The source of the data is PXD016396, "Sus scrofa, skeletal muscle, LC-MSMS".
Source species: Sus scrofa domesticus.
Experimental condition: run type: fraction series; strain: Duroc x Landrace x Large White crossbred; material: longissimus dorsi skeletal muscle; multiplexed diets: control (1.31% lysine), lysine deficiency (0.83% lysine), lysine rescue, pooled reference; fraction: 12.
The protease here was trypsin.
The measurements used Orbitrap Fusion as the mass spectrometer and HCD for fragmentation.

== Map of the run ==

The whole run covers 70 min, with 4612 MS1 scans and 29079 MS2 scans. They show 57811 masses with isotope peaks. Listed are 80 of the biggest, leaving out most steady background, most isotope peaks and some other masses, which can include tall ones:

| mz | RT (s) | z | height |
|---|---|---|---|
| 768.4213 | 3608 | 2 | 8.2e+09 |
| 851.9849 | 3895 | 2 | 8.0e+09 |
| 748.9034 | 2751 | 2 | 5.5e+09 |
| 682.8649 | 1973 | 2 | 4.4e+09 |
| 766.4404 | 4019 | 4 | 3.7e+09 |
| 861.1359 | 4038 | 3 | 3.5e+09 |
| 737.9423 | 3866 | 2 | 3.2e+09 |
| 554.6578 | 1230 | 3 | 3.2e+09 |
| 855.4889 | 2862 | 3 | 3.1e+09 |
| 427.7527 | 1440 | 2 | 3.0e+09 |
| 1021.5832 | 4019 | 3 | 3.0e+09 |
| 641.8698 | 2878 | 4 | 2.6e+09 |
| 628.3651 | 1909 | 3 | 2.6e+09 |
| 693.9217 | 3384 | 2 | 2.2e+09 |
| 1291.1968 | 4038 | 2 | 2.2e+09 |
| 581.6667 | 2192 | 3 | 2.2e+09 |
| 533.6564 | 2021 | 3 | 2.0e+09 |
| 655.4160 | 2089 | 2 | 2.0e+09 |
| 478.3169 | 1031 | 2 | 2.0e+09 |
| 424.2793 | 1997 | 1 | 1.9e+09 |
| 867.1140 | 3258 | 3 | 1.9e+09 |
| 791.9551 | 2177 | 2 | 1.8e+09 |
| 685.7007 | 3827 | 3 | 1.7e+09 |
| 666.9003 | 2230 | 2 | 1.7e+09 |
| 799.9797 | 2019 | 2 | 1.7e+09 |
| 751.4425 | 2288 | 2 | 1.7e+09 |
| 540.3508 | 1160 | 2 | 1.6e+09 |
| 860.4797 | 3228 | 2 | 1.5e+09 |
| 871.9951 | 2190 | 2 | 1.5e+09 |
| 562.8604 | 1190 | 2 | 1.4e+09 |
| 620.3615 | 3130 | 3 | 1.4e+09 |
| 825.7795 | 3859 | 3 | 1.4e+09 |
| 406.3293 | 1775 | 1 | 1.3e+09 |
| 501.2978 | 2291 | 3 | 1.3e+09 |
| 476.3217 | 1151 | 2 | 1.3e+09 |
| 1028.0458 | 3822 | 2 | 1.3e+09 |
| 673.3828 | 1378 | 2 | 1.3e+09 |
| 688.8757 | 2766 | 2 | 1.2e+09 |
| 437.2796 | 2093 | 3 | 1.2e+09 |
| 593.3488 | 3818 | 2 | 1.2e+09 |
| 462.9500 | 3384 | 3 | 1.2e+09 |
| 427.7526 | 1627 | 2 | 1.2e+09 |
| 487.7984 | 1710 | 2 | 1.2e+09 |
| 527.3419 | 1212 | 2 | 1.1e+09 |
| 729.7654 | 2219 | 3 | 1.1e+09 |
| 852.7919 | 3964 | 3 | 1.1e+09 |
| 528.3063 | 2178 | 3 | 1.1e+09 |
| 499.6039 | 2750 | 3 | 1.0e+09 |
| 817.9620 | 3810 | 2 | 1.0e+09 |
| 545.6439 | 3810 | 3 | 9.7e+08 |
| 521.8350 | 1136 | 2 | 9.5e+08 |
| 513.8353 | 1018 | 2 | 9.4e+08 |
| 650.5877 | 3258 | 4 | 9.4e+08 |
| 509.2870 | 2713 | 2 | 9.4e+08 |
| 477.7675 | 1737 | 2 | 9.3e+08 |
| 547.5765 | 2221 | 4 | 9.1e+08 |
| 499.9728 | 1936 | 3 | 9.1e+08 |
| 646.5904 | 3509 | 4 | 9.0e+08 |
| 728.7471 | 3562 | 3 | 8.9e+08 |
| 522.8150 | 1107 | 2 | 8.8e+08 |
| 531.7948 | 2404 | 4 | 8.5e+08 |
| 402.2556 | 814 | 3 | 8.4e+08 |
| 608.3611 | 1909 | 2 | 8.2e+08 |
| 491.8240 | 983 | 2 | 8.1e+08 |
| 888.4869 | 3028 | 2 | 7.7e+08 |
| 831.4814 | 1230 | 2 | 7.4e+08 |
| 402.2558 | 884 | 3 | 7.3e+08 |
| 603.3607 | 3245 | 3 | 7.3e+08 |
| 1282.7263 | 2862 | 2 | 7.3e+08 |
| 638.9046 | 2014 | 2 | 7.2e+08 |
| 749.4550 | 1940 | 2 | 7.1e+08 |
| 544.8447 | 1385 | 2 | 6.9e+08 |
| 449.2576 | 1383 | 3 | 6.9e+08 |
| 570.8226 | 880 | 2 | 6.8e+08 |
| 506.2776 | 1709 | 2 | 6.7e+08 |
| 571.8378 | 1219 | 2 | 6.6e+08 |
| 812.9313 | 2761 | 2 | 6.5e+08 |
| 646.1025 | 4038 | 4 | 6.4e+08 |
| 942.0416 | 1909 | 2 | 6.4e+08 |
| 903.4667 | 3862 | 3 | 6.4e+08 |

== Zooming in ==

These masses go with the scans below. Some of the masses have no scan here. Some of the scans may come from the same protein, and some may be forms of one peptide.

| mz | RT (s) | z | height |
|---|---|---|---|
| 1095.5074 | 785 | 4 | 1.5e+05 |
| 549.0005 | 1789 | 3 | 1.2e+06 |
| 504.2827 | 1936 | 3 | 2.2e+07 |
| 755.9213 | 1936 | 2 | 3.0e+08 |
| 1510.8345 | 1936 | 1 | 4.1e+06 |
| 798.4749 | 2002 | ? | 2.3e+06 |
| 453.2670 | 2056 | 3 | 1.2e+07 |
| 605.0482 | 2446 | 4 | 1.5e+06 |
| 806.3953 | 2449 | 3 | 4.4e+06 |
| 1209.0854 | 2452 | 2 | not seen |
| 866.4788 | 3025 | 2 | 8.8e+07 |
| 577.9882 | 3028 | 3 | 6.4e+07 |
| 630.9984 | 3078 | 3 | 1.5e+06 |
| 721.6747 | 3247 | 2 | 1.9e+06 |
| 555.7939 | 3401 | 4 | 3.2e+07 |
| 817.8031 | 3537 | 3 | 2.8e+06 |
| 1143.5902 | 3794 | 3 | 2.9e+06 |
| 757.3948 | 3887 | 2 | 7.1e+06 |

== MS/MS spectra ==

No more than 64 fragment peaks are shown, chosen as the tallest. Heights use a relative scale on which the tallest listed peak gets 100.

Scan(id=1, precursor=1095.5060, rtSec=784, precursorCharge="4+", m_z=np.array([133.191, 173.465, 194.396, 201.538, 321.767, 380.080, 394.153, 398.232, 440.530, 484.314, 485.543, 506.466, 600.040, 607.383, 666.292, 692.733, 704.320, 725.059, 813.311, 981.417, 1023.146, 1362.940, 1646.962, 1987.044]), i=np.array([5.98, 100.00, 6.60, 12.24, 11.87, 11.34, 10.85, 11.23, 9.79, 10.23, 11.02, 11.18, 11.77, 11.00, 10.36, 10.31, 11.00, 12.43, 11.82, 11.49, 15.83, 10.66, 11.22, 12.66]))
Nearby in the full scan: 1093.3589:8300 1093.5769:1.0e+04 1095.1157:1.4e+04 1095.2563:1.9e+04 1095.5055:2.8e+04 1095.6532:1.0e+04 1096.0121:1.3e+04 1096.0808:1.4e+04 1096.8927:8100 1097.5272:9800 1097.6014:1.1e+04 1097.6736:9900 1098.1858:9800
Peak annotations: none
Suggested sequence: unknown

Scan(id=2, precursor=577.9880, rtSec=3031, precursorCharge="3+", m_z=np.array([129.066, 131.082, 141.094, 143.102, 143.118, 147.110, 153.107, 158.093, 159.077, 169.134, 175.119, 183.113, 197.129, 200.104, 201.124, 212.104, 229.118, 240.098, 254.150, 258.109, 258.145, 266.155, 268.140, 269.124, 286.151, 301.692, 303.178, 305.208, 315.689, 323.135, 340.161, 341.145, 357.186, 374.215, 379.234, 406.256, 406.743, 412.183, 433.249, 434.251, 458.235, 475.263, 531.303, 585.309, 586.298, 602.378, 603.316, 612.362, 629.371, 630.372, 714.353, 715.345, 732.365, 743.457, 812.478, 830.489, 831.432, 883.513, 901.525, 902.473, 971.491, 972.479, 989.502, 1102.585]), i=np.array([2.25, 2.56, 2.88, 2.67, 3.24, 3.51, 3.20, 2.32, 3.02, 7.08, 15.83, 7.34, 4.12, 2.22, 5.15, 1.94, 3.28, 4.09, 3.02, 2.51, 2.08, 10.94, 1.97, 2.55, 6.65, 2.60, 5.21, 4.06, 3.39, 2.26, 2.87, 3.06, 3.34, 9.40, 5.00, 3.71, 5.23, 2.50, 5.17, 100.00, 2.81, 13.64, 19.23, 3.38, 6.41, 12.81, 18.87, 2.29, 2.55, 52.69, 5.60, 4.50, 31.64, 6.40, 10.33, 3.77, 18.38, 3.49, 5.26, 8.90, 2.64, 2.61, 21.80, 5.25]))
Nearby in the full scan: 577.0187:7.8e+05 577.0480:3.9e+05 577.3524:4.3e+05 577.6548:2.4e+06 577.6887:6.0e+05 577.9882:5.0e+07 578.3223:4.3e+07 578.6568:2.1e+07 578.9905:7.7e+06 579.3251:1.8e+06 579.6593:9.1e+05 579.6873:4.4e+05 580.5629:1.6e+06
Peak annotations:
m/z 175.119: y1
m/z 303.178: y2
m/z 374.215: y3
m/z 475.263: y4
m/z 603.316: y5
m/z 732.365: y6
m/z 831.432: y7
m/z 902.473: y8
m/z 989.502: y9
m/z 1102.585: y10
m/z 434.251: b1
m/z 531.303: b2
m/z 630.372: b3
m/z 743.457: b4
m/z 830.489: b5
m/z 901.525: b6
m/z 158.093: y1-NH3
m/z 286.151: y2-NH3
m/z 357.186: y3-NH3
m/z 458.235: y4-NH3
m/z 585.309: y5-H2O
m/z 586.298: y5-NH3
m/z 714.353: y6-H2O
m/z 715.345: y6-NH3
m/z 971.491: y9-H2O
m/z 972.479: y9-NH3
m/z 612.362: b3-H2O
m/z 812.478: b5-H2O
m/z 883.513: b6-H2O
m/z 406.256: a1
m/z 602.378: a3
m/z 131.082: SA-CO internal
m/z 159.077: SA internal
m/z 169.134: PV-CO internal
m/z 183.113: IS-H2O internal
m/z 197.129: PV internal
m/z 200.104: AQ internal
m/z 201.124: IS internal
m/z 229.118: VE internal
m/z 240.098: EQ-H2O internal
m/z 258.109: EQ internal
m/z 258.145: SAV internal
Suggested sequence: (+304.21)-EPVISAVEQTAQR, confident
From: Titin (A0A8D0VAN1)

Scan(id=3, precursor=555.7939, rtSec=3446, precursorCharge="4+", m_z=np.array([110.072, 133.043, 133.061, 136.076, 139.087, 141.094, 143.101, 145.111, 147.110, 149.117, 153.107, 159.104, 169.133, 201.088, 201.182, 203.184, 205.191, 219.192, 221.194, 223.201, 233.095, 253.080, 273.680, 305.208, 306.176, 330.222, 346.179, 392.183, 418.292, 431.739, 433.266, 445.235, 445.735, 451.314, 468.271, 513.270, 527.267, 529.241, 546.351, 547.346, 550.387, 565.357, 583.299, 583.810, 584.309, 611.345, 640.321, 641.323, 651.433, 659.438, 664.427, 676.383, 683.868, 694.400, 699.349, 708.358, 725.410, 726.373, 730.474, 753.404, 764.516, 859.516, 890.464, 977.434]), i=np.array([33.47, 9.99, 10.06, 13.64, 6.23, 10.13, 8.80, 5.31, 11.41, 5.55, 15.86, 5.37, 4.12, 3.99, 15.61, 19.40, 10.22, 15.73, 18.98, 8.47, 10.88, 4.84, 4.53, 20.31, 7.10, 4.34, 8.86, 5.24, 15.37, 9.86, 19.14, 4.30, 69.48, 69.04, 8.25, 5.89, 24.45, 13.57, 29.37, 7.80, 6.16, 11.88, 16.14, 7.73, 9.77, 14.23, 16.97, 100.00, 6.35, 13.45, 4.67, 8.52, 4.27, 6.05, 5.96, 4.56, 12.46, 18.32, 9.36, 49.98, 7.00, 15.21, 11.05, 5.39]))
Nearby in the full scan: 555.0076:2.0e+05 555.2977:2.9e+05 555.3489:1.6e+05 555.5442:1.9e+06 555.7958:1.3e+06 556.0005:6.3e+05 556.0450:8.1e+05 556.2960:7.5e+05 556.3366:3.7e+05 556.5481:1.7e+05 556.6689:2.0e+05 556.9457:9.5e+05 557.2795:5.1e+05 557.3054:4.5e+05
Peak annotations:
m/z 451.314: y1
m/z 611.345: y2
m/z 306.176: y2++
m/z 726.373: y3
m/z 468.271: b1
m/z 583.299: b2
m/z 640.321: b3
m/z 753.404: b4
m/z 890.464: b5
m/z 445.735: b5++
m/z 527.267: b6++
m/z 583.810: b7++
m/z 641.323: b8++
m/z 708.358: y3-H2O
m/z 725.410: a4
m/z 529.241: HYLD internal
m/z 110.072: imm. H
m/z 133.043: imm. C(cam)
m/z 136.076: imm. Y
m/z 584.309: b7++ isotope
Suggested sequence: (+304.21)-YDGIHYLDIVDC(+57.02)K(+304.21) picked at isotope +1, confident
From: Titin (A0A8D0VAN1)

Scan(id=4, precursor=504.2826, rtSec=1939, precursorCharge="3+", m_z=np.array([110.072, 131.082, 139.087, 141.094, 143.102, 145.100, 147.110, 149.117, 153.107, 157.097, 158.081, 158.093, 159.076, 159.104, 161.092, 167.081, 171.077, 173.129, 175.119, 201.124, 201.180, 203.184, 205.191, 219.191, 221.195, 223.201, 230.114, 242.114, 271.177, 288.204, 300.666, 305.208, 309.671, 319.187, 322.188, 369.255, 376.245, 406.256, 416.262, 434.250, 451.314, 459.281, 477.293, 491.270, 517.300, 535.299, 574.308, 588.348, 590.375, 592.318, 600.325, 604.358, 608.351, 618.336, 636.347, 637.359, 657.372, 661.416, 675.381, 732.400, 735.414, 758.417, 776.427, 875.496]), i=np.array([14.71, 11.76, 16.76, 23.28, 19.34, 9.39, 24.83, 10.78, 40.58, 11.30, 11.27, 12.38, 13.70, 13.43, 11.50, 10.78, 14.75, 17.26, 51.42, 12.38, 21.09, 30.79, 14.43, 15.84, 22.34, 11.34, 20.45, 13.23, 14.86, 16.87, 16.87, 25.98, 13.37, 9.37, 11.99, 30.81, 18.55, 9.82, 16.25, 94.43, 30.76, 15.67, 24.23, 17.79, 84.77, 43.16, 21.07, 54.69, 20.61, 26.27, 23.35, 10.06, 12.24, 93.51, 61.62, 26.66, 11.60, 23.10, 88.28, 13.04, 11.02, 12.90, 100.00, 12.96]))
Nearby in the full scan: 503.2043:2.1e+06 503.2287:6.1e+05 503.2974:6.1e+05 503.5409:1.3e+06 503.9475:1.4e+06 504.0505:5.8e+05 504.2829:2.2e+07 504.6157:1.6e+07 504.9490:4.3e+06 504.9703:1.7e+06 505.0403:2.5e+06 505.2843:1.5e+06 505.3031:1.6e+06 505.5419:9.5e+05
Peak annotations:
m/z 175.119: y1
m/z 288.204: y2
m/z 416.262: y3
m/z 588.348: y5
m/z 675.381: y6
m/z 776.427: y7
m/z 875.496: y8
m/z 434.250: b1
m/z 535.299: b2
m/z 636.347: b3
m/z 735.414: b4
m/z 158.093: y1-NH3
m/z 271.177: y2-NH3
m/z 657.372: y6-H2O
m/z 758.417: y7-H2O
m/z 618.336: b3-H2O
m/z 406.256: a1
m/z 608.351: a3
m/z 131.082: SA-CO internal
m/z 159.076: SA internal
m/z 173.129: TV-CO internal
m/z 201.124: TV internal
m/z 230.114: TQ internal
Suggested sequence: (+304.21)-ETTVTSATQIR, confident
From: Titin (A0A8D0VAN1)

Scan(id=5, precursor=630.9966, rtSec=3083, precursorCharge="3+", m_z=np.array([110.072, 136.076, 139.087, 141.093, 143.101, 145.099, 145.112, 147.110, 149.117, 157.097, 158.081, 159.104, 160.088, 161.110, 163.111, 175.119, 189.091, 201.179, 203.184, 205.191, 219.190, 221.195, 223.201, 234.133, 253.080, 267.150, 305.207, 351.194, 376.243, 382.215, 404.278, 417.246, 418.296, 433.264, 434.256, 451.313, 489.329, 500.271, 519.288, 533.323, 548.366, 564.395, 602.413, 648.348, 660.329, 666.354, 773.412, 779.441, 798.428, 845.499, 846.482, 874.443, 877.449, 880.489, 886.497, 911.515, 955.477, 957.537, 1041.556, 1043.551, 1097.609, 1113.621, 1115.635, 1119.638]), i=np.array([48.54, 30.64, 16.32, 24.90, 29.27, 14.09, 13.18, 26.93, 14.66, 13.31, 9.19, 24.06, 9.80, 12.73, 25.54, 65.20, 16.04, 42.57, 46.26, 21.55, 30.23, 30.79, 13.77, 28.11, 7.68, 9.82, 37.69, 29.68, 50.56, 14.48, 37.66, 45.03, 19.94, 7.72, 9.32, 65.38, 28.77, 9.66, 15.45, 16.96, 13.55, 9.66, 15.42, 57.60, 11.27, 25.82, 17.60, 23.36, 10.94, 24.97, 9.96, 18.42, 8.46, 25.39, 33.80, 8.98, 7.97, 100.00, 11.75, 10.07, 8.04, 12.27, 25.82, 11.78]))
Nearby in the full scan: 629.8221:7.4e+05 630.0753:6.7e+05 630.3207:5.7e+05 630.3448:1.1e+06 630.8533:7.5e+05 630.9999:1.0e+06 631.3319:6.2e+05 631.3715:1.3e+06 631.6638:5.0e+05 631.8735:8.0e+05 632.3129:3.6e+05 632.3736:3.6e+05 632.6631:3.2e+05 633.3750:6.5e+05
Peak annotations:
m/z 175.119: y1
m/z 519.288: y5
m/z 666.354: y6
m/z 779.441: y7
m/z 880.489: y8
m/z 404.278: b1
m/z 533.323: b2
m/z 648.348: b3
m/z 874.443: b5
m/z 500.271: y9-H2O++
m/z 110.072: imm. H
Suggested sequence: (+304.21)-VEDPEHTLFGSVTR, confident
From: Complement C1s subcomponent (Q69DK8)

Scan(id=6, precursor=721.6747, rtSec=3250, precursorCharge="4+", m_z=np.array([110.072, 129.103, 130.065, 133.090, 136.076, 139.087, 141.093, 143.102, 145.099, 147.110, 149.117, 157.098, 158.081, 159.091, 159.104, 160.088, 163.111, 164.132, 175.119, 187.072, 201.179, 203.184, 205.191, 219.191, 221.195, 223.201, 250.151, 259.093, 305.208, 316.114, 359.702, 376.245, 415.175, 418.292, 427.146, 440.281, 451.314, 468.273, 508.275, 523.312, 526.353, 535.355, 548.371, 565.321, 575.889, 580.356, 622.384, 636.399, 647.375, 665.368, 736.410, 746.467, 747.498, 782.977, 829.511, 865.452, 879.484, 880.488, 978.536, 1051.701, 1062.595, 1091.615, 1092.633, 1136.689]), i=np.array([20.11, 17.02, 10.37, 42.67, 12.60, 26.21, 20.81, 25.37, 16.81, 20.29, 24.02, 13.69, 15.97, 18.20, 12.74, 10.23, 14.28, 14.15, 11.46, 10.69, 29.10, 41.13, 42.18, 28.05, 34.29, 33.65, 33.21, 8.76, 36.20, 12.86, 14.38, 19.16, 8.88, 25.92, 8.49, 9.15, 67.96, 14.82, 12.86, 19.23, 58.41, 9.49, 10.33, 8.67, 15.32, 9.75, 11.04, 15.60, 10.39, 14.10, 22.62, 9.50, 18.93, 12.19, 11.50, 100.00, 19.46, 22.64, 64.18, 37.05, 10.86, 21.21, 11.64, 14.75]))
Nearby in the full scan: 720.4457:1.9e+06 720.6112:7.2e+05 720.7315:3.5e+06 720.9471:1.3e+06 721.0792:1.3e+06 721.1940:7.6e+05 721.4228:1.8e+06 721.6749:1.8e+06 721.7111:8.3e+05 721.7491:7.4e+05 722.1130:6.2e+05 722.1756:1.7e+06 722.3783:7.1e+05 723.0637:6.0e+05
Peak annotations:
m/z 451.314: y1
m/z 1051.701: y4
m/z 526.353: y4++
m/z 575.889: y5++
m/z 782.977: y9++
m/z 376.245: b1
m/z 665.368: b4
m/z 736.410: b5
m/z 865.452: b6
m/z 978.536: b7
m/z 1091.615: b8
m/z 316.114: GEE internal
Suggested sequence: (+304.21)-ATSTAELLVQGEEVVPAK(+304.21)K(+304.21) picked at isotope +1, probable; (+304.21)-ATSTAELLVQ(+0.98)GEEVVPAK(+304.21)K(+304.21), unlikely
Either deamidation, or the instrument picked a heavier isotope.
From: Titin (A0A8D0VAN1)

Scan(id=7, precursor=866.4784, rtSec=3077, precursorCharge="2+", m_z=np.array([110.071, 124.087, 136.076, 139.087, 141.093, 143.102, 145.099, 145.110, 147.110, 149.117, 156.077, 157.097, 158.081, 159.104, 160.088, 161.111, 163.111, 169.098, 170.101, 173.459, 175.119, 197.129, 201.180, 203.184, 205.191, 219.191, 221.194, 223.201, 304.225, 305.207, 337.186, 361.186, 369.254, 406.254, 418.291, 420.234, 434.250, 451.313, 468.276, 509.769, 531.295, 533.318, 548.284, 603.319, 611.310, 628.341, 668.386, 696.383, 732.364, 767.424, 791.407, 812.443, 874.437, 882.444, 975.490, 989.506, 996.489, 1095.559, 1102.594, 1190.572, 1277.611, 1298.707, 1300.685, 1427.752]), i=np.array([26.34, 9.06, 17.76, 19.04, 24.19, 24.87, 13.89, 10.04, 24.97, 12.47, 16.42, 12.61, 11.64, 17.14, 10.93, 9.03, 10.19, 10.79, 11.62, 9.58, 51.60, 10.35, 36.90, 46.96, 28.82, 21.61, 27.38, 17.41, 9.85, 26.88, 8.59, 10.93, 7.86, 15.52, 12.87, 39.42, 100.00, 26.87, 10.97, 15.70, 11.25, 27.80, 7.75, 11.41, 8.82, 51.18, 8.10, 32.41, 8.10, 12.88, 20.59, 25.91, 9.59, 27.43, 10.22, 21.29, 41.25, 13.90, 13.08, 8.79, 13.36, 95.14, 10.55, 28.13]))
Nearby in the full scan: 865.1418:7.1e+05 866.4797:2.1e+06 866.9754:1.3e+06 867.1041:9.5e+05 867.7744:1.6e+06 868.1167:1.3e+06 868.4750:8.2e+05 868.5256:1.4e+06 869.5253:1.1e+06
Same neutral mass as scan 2, at another charge. The peaks in common include scan 2's b1, y1, y5, y6, y9 and y10.
Peak annotations:
m/z 175.119: y1
m/z 603.319: y5
m/z 732.364: y6
m/z 989.506: y9
m/z 1102.594: y10
m/z 1298.707: y12
m/z 434.250: b1
m/z 406.254: a1
Suggested sequence: (+304.21)-EPVISAVEQTAQR, confident
From: Titin (A0A8D0VAN1)

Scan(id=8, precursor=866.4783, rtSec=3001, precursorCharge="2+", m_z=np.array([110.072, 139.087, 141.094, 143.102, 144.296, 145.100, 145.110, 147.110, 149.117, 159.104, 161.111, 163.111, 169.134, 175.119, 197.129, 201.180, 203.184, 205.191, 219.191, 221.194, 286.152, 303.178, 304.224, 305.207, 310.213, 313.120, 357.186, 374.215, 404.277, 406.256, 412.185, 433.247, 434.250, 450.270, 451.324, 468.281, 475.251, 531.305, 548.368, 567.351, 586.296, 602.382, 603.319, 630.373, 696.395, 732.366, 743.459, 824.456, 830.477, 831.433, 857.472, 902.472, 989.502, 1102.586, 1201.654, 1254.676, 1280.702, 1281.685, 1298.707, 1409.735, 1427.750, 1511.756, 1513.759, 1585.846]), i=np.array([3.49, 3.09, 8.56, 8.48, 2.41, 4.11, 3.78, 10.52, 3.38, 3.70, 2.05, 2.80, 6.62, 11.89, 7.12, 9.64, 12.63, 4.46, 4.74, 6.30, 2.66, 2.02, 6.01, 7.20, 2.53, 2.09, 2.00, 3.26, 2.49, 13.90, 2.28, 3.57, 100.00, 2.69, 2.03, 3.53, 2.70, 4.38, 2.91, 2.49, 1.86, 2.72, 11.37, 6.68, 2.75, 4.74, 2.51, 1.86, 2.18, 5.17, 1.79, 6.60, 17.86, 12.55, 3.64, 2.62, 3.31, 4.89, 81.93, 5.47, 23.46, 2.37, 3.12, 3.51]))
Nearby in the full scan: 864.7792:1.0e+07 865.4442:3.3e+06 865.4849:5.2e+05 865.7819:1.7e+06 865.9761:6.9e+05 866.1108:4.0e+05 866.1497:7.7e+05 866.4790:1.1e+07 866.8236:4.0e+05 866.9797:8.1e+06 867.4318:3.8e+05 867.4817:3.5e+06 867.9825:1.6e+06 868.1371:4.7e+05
The same neutral mass as scan 2, at another charge and at about the same time. The peaks in common include that scan's y2, y3, y5, y6, y7, y8, y9 and y10.
Peak annotations:
m/z 175.119: y1
m/z 303.178: y2
m/z 374.215: y3
m/z 603.319: y5
m/z 732.366: y6
m/z 831.433: y7
m/z 902.472: y8
m/z 989.502: y9
m/z 1102.586: y10
m/z 1201.654: y11
m/z 1298.707: y12
m/z 434.250: b1
m/z 531.305: b2
m/z 630.373: b3
m/z 743.459: b4
m/z 286.152: y2-NH3
m/z 357.186: y3-NH3
m/z 586.296: y5-NH3
m/z 1280.702: y12-H2O
m/z 1281.685: y12-NH3
m/z 406.256: a1
m/z 602.382: a3
m/z 857.472: p-H2O++
m/z 169.134: PV-CO internal
m/z 197.129: PV internal
m/z 310.213: PVI internal
m/z 468.281: PVISA internal
m/z 567.351: PVISAV internal
Suggested sequence: (+304.21)-EPVISAVEQTAQR, confident
From: Titin (A0A8D0VAN1)

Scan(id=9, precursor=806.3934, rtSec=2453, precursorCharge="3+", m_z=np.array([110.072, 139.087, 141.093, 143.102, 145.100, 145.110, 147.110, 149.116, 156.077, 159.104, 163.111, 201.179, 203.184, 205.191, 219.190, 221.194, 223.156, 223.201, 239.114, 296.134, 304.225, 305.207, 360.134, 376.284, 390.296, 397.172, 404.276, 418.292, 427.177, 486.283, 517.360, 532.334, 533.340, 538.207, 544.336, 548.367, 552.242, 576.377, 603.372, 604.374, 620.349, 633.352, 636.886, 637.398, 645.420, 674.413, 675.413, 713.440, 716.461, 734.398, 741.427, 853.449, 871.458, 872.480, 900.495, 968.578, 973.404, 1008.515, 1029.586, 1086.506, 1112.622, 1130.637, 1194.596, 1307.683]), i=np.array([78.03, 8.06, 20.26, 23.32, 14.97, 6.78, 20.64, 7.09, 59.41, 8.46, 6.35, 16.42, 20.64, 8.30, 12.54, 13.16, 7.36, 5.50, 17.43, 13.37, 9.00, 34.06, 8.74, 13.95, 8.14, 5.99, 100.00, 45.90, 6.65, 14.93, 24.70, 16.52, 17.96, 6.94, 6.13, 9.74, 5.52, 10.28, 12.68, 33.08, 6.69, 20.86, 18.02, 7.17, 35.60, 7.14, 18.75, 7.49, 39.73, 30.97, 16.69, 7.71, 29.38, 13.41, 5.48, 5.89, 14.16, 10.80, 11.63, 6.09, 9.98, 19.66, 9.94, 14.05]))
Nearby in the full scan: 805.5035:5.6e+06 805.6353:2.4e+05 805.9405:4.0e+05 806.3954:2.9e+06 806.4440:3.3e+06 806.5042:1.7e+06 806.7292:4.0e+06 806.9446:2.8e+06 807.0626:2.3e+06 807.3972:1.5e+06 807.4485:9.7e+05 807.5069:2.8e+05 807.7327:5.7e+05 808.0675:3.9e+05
Peak annotations:
m/z 156.077: y1
m/z 360.134: y3
m/z 404.276: b1
m/z 517.360: b2
m/z 645.420: b3
m/z 716.461: b4
m/z 1029.586: b7
m/z 1130.637: b8
m/z 741.427: b11++
m/z 239.114: y2-CH4SO
m/z 296.134: y3-CH4SO
m/z 427.177: y4-CH4SO
m/z 973.404: y9-CH4SO
m/z 1112.622: b8-H2O
m/z 376.284: a1
m/z 552.242: PSETH internal
m/z 110.072: imm. H
Suggested sequence: (+304.21)-VIQAPSETHITTTDQMGM(+15.99)H, probable; (+304.21)-VIQAPSETHITTTDQM(+15.99)GMH, unlikely
The doubt is over which residue is modified.
From: Titin (A0A8D0VAN1)

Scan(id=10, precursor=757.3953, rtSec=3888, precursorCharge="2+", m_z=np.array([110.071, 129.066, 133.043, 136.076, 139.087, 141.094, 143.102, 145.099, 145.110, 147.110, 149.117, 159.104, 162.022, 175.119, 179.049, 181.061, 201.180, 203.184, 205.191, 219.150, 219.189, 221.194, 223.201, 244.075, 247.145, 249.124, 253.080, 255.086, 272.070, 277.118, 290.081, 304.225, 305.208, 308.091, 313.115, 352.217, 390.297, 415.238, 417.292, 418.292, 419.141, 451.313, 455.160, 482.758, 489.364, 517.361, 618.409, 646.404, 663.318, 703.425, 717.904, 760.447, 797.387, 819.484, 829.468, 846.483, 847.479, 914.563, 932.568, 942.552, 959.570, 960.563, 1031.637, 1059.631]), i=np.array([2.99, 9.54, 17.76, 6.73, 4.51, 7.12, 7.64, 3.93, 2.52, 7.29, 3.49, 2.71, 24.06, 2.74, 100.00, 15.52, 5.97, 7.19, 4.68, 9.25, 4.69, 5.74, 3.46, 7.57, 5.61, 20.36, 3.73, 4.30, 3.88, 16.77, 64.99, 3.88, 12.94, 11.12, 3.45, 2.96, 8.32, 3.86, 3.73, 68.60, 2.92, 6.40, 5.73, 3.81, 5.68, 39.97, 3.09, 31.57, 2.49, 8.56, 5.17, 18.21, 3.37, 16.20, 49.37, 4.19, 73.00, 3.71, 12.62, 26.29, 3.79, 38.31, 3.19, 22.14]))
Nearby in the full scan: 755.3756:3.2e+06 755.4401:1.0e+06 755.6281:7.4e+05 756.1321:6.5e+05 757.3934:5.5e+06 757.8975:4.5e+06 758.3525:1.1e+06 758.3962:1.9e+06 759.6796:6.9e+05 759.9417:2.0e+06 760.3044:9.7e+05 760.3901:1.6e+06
Peak annotations:
m/z 179.049: y1
m/z 308.091: y2
m/z 455.160: y3
m/z 418.292: b1
m/z 517.361: b2
m/z 646.404: b3
m/z 703.425: b4
m/z 760.447: b5
m/z 847.479: b6
m/z 960.563: b7
m/z 1059.631: b8
m/z 290.081: y2-H2O
m/z 829.468: b6-H2O
m/z 942.552: b7-H2O
m/z 390.297: a1
m/z 489.364: a2
m/z 618.409: a3
m/z 819.484: a6
m/z 932.568: a7
m/z 1031.637: a8
m/z 219.150: VF-CO internal
m/z 247.145: VF internal
m/z 249.124: FE-CO internal
m/z 277.118: FE internal
m/z 133.043: imm. C(cam)
Suggested sequence: (+304.21)-LVEGGSIVFEC(+57.02), confident
From: Titin (A0A8D0VAN1)

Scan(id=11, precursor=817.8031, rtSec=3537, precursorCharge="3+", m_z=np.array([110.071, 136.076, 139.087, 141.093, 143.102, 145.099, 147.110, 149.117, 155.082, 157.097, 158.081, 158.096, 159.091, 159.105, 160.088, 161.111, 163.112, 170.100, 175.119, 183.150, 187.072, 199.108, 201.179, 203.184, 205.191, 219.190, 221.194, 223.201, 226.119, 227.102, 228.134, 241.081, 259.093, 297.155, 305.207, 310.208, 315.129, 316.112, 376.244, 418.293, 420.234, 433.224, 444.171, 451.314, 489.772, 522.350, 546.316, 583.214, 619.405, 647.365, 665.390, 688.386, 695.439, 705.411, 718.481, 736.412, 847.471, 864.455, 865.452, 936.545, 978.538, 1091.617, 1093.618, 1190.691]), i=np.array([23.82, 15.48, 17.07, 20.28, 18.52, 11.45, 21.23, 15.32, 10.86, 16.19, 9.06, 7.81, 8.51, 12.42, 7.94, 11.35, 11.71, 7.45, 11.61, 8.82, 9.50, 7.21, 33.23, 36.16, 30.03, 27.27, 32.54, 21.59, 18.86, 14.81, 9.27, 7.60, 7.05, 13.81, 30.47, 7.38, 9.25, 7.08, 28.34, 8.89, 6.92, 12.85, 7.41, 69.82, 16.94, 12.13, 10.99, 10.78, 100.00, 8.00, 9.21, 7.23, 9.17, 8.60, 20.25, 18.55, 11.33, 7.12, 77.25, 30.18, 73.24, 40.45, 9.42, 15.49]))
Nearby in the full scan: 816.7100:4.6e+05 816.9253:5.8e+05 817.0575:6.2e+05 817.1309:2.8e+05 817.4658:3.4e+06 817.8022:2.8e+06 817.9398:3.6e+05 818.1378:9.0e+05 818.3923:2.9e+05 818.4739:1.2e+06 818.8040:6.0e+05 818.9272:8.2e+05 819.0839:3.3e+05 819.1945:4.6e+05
Peak annotations:
m/z 451.314: y1
m/z 522.350: y2
m/z 619.405: y3
m/z 310.208: y3++
m/z 718.481: y4
m/z 376.244: b1
m/z 736.412: b5
m/z 865.452: b6
m/z 978.538: b7
m/z 1091.617: b8
m/z 1190.691: b9
m/z 546.316: b3-H2O
m/z 647.365: b4-H2O
m/z 187.072: GE internal
m/z 228.134: VQ internal
m/z 241.081: EE-H2O internal
m/z 259.093: EE internal
m/z 315.129: QGE internal
m/z 316.112: GEE internal
m/z 444.171: QGEE internal
Suggested sequence: (+304.21)-ATSTAELLVQGEEVVPAK(+304.21) picked at isotope +1, confident
From: Titin (A0A8D0VAN1)

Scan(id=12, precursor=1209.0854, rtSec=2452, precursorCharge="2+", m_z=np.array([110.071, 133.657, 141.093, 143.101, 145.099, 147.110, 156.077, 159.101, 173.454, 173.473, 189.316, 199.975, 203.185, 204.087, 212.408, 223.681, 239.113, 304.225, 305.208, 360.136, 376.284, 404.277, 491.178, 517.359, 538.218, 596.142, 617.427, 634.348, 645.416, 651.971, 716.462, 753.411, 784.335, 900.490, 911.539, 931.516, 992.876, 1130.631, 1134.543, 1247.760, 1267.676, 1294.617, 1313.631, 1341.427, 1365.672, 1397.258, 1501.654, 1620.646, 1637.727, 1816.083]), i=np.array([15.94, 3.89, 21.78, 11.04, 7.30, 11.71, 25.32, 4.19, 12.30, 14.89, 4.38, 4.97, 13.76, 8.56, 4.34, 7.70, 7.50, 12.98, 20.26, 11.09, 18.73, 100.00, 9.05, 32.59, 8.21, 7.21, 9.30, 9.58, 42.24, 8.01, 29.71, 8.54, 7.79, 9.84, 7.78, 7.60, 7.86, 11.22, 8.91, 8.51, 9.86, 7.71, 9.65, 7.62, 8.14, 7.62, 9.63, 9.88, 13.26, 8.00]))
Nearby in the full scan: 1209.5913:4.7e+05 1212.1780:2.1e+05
Same neutral mass as scan 9, at another charge and at about the same time. Recurring here: that scan's b1, b2, b3, b4, b8, y1 and y3.
Peak annotations:
m/z 156.077: y1
m/z 360.136: y3
m/z 491.178: y4
m/z 404.277: b1
m/z 517.359: b2
m/z 645.416: b3
m/z 716.462: b4
m/z 1130.631: b8
m/z 1267.676: b9
m/z 634.348: b9++
m/z 239.113: y2-CH4SO
m/z 376.284: a1
m/z 617.427: a3
m/z 110.071: imm. H
Suggested sequence: (+304.21)-VIQAPSETHITTTDQMGM(+15.99)H, likely; (+304.21)-VIQAPSETHITTTDQM(+15.99)GMH, unlikely
The doubt is over which residue is modified.
From: Titin (A0A8D0VAN1)

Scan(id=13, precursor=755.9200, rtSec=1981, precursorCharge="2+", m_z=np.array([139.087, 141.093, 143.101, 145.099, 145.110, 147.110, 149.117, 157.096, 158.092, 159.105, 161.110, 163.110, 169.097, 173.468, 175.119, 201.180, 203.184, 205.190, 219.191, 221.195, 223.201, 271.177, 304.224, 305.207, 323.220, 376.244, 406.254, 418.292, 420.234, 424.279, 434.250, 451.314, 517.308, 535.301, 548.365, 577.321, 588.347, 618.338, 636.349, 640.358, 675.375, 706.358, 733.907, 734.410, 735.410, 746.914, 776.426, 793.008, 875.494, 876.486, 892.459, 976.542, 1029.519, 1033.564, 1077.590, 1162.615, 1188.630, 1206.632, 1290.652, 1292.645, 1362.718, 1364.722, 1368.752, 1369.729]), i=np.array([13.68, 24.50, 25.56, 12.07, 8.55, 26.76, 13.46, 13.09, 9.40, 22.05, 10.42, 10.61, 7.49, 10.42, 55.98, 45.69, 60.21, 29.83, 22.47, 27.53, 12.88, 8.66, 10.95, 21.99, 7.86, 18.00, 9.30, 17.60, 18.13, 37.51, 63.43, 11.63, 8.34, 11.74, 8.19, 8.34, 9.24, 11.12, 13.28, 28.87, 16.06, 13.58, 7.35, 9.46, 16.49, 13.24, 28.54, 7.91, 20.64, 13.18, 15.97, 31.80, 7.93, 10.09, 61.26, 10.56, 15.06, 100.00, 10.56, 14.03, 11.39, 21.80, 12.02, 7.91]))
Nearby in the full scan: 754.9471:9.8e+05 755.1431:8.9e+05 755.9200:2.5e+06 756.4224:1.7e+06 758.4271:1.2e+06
Same neutral mass as scan 4, at another charge. Recurring here: that scan's b2, b3, b4, y1, y5, y6, y7 and y8.
Peak annotations:
m/z 175.119: y1
m/z 517.308: y4
m/z 588.347: y5
m/z 675.375: y6
m/z 776.426: y7
m/z 875.494: y8
m/z 976.542: y9
m/z 1077.590: y10
m/z 434.250: b1
m/z 535.301: b2
m/z 636.349: b3
m/z 735.410: b4
m/z 158.092: y1-NH3
m/z 271.177: y2-NH3
m/z 618.338: b3-H2O
m/z 406.254: a1
m/z 746.914: p-H2O++
Suggested sequence: (+304.21)-ETTVTSATQIR, confident
From: Titin (A0A8D0VAN1)

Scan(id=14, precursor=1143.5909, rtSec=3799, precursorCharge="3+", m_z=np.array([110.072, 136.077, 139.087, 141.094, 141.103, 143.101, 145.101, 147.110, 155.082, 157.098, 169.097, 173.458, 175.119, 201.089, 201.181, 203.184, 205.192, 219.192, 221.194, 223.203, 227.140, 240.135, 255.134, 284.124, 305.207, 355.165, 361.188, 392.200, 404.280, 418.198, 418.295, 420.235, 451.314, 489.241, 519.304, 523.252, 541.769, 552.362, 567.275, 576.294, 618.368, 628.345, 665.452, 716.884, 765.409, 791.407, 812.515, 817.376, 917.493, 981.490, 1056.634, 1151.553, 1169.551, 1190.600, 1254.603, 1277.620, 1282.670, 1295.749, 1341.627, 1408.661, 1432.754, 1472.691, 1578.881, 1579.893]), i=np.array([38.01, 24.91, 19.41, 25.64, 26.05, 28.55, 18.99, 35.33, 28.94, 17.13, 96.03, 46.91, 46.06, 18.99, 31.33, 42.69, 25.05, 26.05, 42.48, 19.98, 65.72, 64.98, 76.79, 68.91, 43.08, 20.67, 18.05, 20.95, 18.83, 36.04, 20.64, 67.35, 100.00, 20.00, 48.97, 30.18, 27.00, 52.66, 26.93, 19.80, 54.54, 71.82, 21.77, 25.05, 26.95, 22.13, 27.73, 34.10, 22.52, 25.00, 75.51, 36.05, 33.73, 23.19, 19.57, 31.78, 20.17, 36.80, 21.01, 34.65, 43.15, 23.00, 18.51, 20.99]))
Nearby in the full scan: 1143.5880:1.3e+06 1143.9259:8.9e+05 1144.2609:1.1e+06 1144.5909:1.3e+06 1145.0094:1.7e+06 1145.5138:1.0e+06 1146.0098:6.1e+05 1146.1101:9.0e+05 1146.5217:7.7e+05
Peak annotations:
m/z 451.314: y1
m/z 552.362: y2
m/z 665.452: y3
m/z 812.515: y4
m/z 1056.634: y6
m/z 1295.749: y9
m/z 1578.881: y12
m/z 420.235: b1
m/z 519.304: b2
m/z 618.368: b3
m/z 765.409: b4
m/z 981.490: b6
m/z 1169.551: b8
m/z 1282.670: b9
m/z 1151.553: b8-H2O
m/z 240.135: PAA internal
m/z 284.124: PGE internal
m/z 523.252: PAAPGE internal
m/z 1579.893: y12 isotope
Suggested sequence: (+304.21)-DVVM(+15.99)TDTSIAEEPAAPGEPAAPFFITK(+304.21), confident
From: Titin (A0A8D0VAN1)

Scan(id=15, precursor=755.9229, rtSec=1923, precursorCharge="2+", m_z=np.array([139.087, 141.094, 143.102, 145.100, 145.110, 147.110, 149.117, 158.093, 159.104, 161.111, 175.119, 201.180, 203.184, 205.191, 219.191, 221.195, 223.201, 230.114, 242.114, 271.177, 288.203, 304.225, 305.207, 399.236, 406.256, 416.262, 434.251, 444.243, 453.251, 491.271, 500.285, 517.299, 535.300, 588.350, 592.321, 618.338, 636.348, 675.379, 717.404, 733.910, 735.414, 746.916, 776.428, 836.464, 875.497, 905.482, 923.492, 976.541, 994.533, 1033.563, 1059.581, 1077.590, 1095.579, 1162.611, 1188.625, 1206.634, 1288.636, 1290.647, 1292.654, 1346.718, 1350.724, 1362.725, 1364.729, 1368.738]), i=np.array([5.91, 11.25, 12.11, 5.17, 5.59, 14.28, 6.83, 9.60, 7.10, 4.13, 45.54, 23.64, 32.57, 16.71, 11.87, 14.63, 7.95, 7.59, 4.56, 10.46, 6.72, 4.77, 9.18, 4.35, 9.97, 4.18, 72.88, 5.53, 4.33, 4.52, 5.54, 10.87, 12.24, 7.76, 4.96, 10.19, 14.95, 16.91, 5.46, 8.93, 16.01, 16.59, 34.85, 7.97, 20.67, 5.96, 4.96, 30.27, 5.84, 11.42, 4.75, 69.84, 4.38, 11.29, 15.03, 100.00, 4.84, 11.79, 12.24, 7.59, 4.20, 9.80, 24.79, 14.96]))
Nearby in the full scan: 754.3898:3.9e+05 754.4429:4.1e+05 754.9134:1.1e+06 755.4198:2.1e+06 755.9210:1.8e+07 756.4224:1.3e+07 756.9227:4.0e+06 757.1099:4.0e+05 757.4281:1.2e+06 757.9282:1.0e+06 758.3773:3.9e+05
The same neutral mass as scan 4, in a different charge state and at about the same time. Shared peaks include scan 4's b4, y1, y2, y3, y5, y6, y7 and y8.
Peak annotations:
m/z 175.119: y1
m/z 288.203: y2
m/z 416.262: y3
m/z 517.299: y4
m/z 588.350: y5
m/z 675.379: y6
m/z 776.428: y7
m/z 875.497: y8
m/z 976.541: y9
m/z 1077.590: y10
m/z 434.251: b1
m/z 535.300: b2
m/z 636.348: b3
m/z 735.414: b4
m/z 836.464: b5
m/z 923.492: b6
m/z 994.533: b7
m/z 1095.579: b8
m/z 158.093: y1-NH3
m/z 271.177: y2-NH3
m/z 399.236: y3-NH3
m/z 500.285: y4-NH3
m/z 1059.581: y10-H2O
m/z 618.338: b3-H2O
m/z 717.404: b4-H2O
m/z 905.482: b6-H2O
m/z 1206.634: b9-NH3
m/z 406.256: a1
m/z 746.916: p-H2O++
m/z 230.114: TQ internal
Suggested sequence: (+304.21)-ETTVTSATQIR, confident
From: Titin (A0A8D0VAN1)

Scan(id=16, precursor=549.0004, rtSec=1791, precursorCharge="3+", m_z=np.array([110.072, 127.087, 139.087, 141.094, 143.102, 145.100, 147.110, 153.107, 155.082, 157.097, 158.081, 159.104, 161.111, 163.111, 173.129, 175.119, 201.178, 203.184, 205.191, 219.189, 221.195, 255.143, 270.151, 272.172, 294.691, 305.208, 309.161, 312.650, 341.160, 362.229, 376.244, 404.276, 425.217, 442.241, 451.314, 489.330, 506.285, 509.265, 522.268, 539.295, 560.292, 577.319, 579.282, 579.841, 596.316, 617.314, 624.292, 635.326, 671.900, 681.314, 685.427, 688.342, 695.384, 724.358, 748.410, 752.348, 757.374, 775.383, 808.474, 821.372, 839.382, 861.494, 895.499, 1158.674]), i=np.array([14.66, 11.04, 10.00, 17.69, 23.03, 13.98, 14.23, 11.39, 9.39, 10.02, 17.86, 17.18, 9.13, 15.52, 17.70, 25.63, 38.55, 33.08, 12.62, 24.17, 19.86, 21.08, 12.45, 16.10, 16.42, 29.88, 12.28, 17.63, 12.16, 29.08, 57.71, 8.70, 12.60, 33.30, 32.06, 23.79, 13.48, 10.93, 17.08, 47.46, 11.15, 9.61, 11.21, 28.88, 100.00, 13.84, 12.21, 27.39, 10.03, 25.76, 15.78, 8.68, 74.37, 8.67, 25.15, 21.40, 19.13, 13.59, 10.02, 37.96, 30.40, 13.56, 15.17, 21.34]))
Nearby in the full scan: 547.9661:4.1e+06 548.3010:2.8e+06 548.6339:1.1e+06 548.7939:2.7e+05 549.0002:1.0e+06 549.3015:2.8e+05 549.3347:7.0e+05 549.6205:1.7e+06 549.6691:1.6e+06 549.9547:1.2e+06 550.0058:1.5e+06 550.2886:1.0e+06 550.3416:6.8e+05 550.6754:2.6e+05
Peak annotations:
m/z 451.314: y1
m/z 294.691: y2++
m/z 685.427: y3
m/z 506.285: b2
m/z 635.326: b3
m/z 748.410: b4
m/z 861.494: b5
m/z 617.314: b3-H2O
m/z 110.072: imm. H
Suggested sequence: (+304.21)-NSEIIVPHK(+304.21), probable
From: Titin (A0A8D0VAN1)

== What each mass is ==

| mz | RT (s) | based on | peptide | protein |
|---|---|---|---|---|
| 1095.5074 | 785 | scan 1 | not assigned | - |
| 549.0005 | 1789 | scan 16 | (+304.21)-NSEIIVPHK(+304.21) | Titin (A0A8D0VAN1) |
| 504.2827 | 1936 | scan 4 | (+304.21)-ETTVTSATQIR | Titin (A0A8D0VAN1) |
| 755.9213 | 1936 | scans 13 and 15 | (+304.21)-ETTVTSATQIR | Titin (A0A8D0VAN1) |
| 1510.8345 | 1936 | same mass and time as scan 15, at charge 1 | (+304.21)-ETTVTSATQIR | Titin (A0A8D0VAN1) |
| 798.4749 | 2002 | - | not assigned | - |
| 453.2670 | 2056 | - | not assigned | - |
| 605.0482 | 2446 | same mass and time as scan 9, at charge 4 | (+304.21)-VIQAPSETHITTTDQMGM(+15.99)H (site uncertain) | Titin (A0A8D0VAN1) |
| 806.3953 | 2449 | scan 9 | (+304.21)-VIQAPSETHITTTDQMGM(+15.99)H (site uncertain) | Titin (A0A8D0VAN1) |
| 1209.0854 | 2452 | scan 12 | (+304.21)-VIQAPSETHITTTDQMGM(+15.99)H (site uncertain) | Titin (A0A8D0VAN1) |
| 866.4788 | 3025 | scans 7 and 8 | (+304.21)-EPVISAVEQTAQR | Titin (A0A8D0VAN1) |
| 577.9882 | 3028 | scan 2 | (+304.21)-EPVISAVEQTAQR | Titin (A0A8D0VAN1) |
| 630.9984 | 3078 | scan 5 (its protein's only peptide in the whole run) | (+304.21)-VEDPEHTLFGSVTR | Complement C1s subcomponent (Q69DK8) (rests on one peptide) |
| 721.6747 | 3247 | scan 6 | (+304.21)-ATSTAELLVQGEEVVPAK(+304.21)K(+304.21) picked at isotope +1 | Titin (A0A8D0VAN1) |
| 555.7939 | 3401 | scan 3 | (+304.21)-YDGIHYLDIVDC(+57.02)K(+304.21) picked at isotope +1 | Titin (A0A8D0VAN1) |
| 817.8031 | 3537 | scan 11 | (+304.21)-ATSTAELLVQGEEVVPAK(+304.21) picked at isotope +1 | Titin (A0A8D0VAN1) |
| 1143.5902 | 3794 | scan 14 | (+304.21)-DVVM(+15.99)TDTSIAEEPAAPGEPAAPFFITK(+304.21) | Titin (A0A8D0VAN1) |
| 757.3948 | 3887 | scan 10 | (+304.21)-LVEGGSIVFEC(+57.02) | Titin (A0A8D0VAN1) |

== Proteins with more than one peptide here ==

- Scans 2, 3, 4, 6, 7, 8, 9, 10, 11, 12, 13, 14, 15 and 16: 9 peptides of Titin (A0A8D0VAN1). These scans cover residues 185-203, 349-359, 428-440, 712-730, 1005-1031, 1037-1047, 1531-1539 and 1830-1842 of its 26898 residues.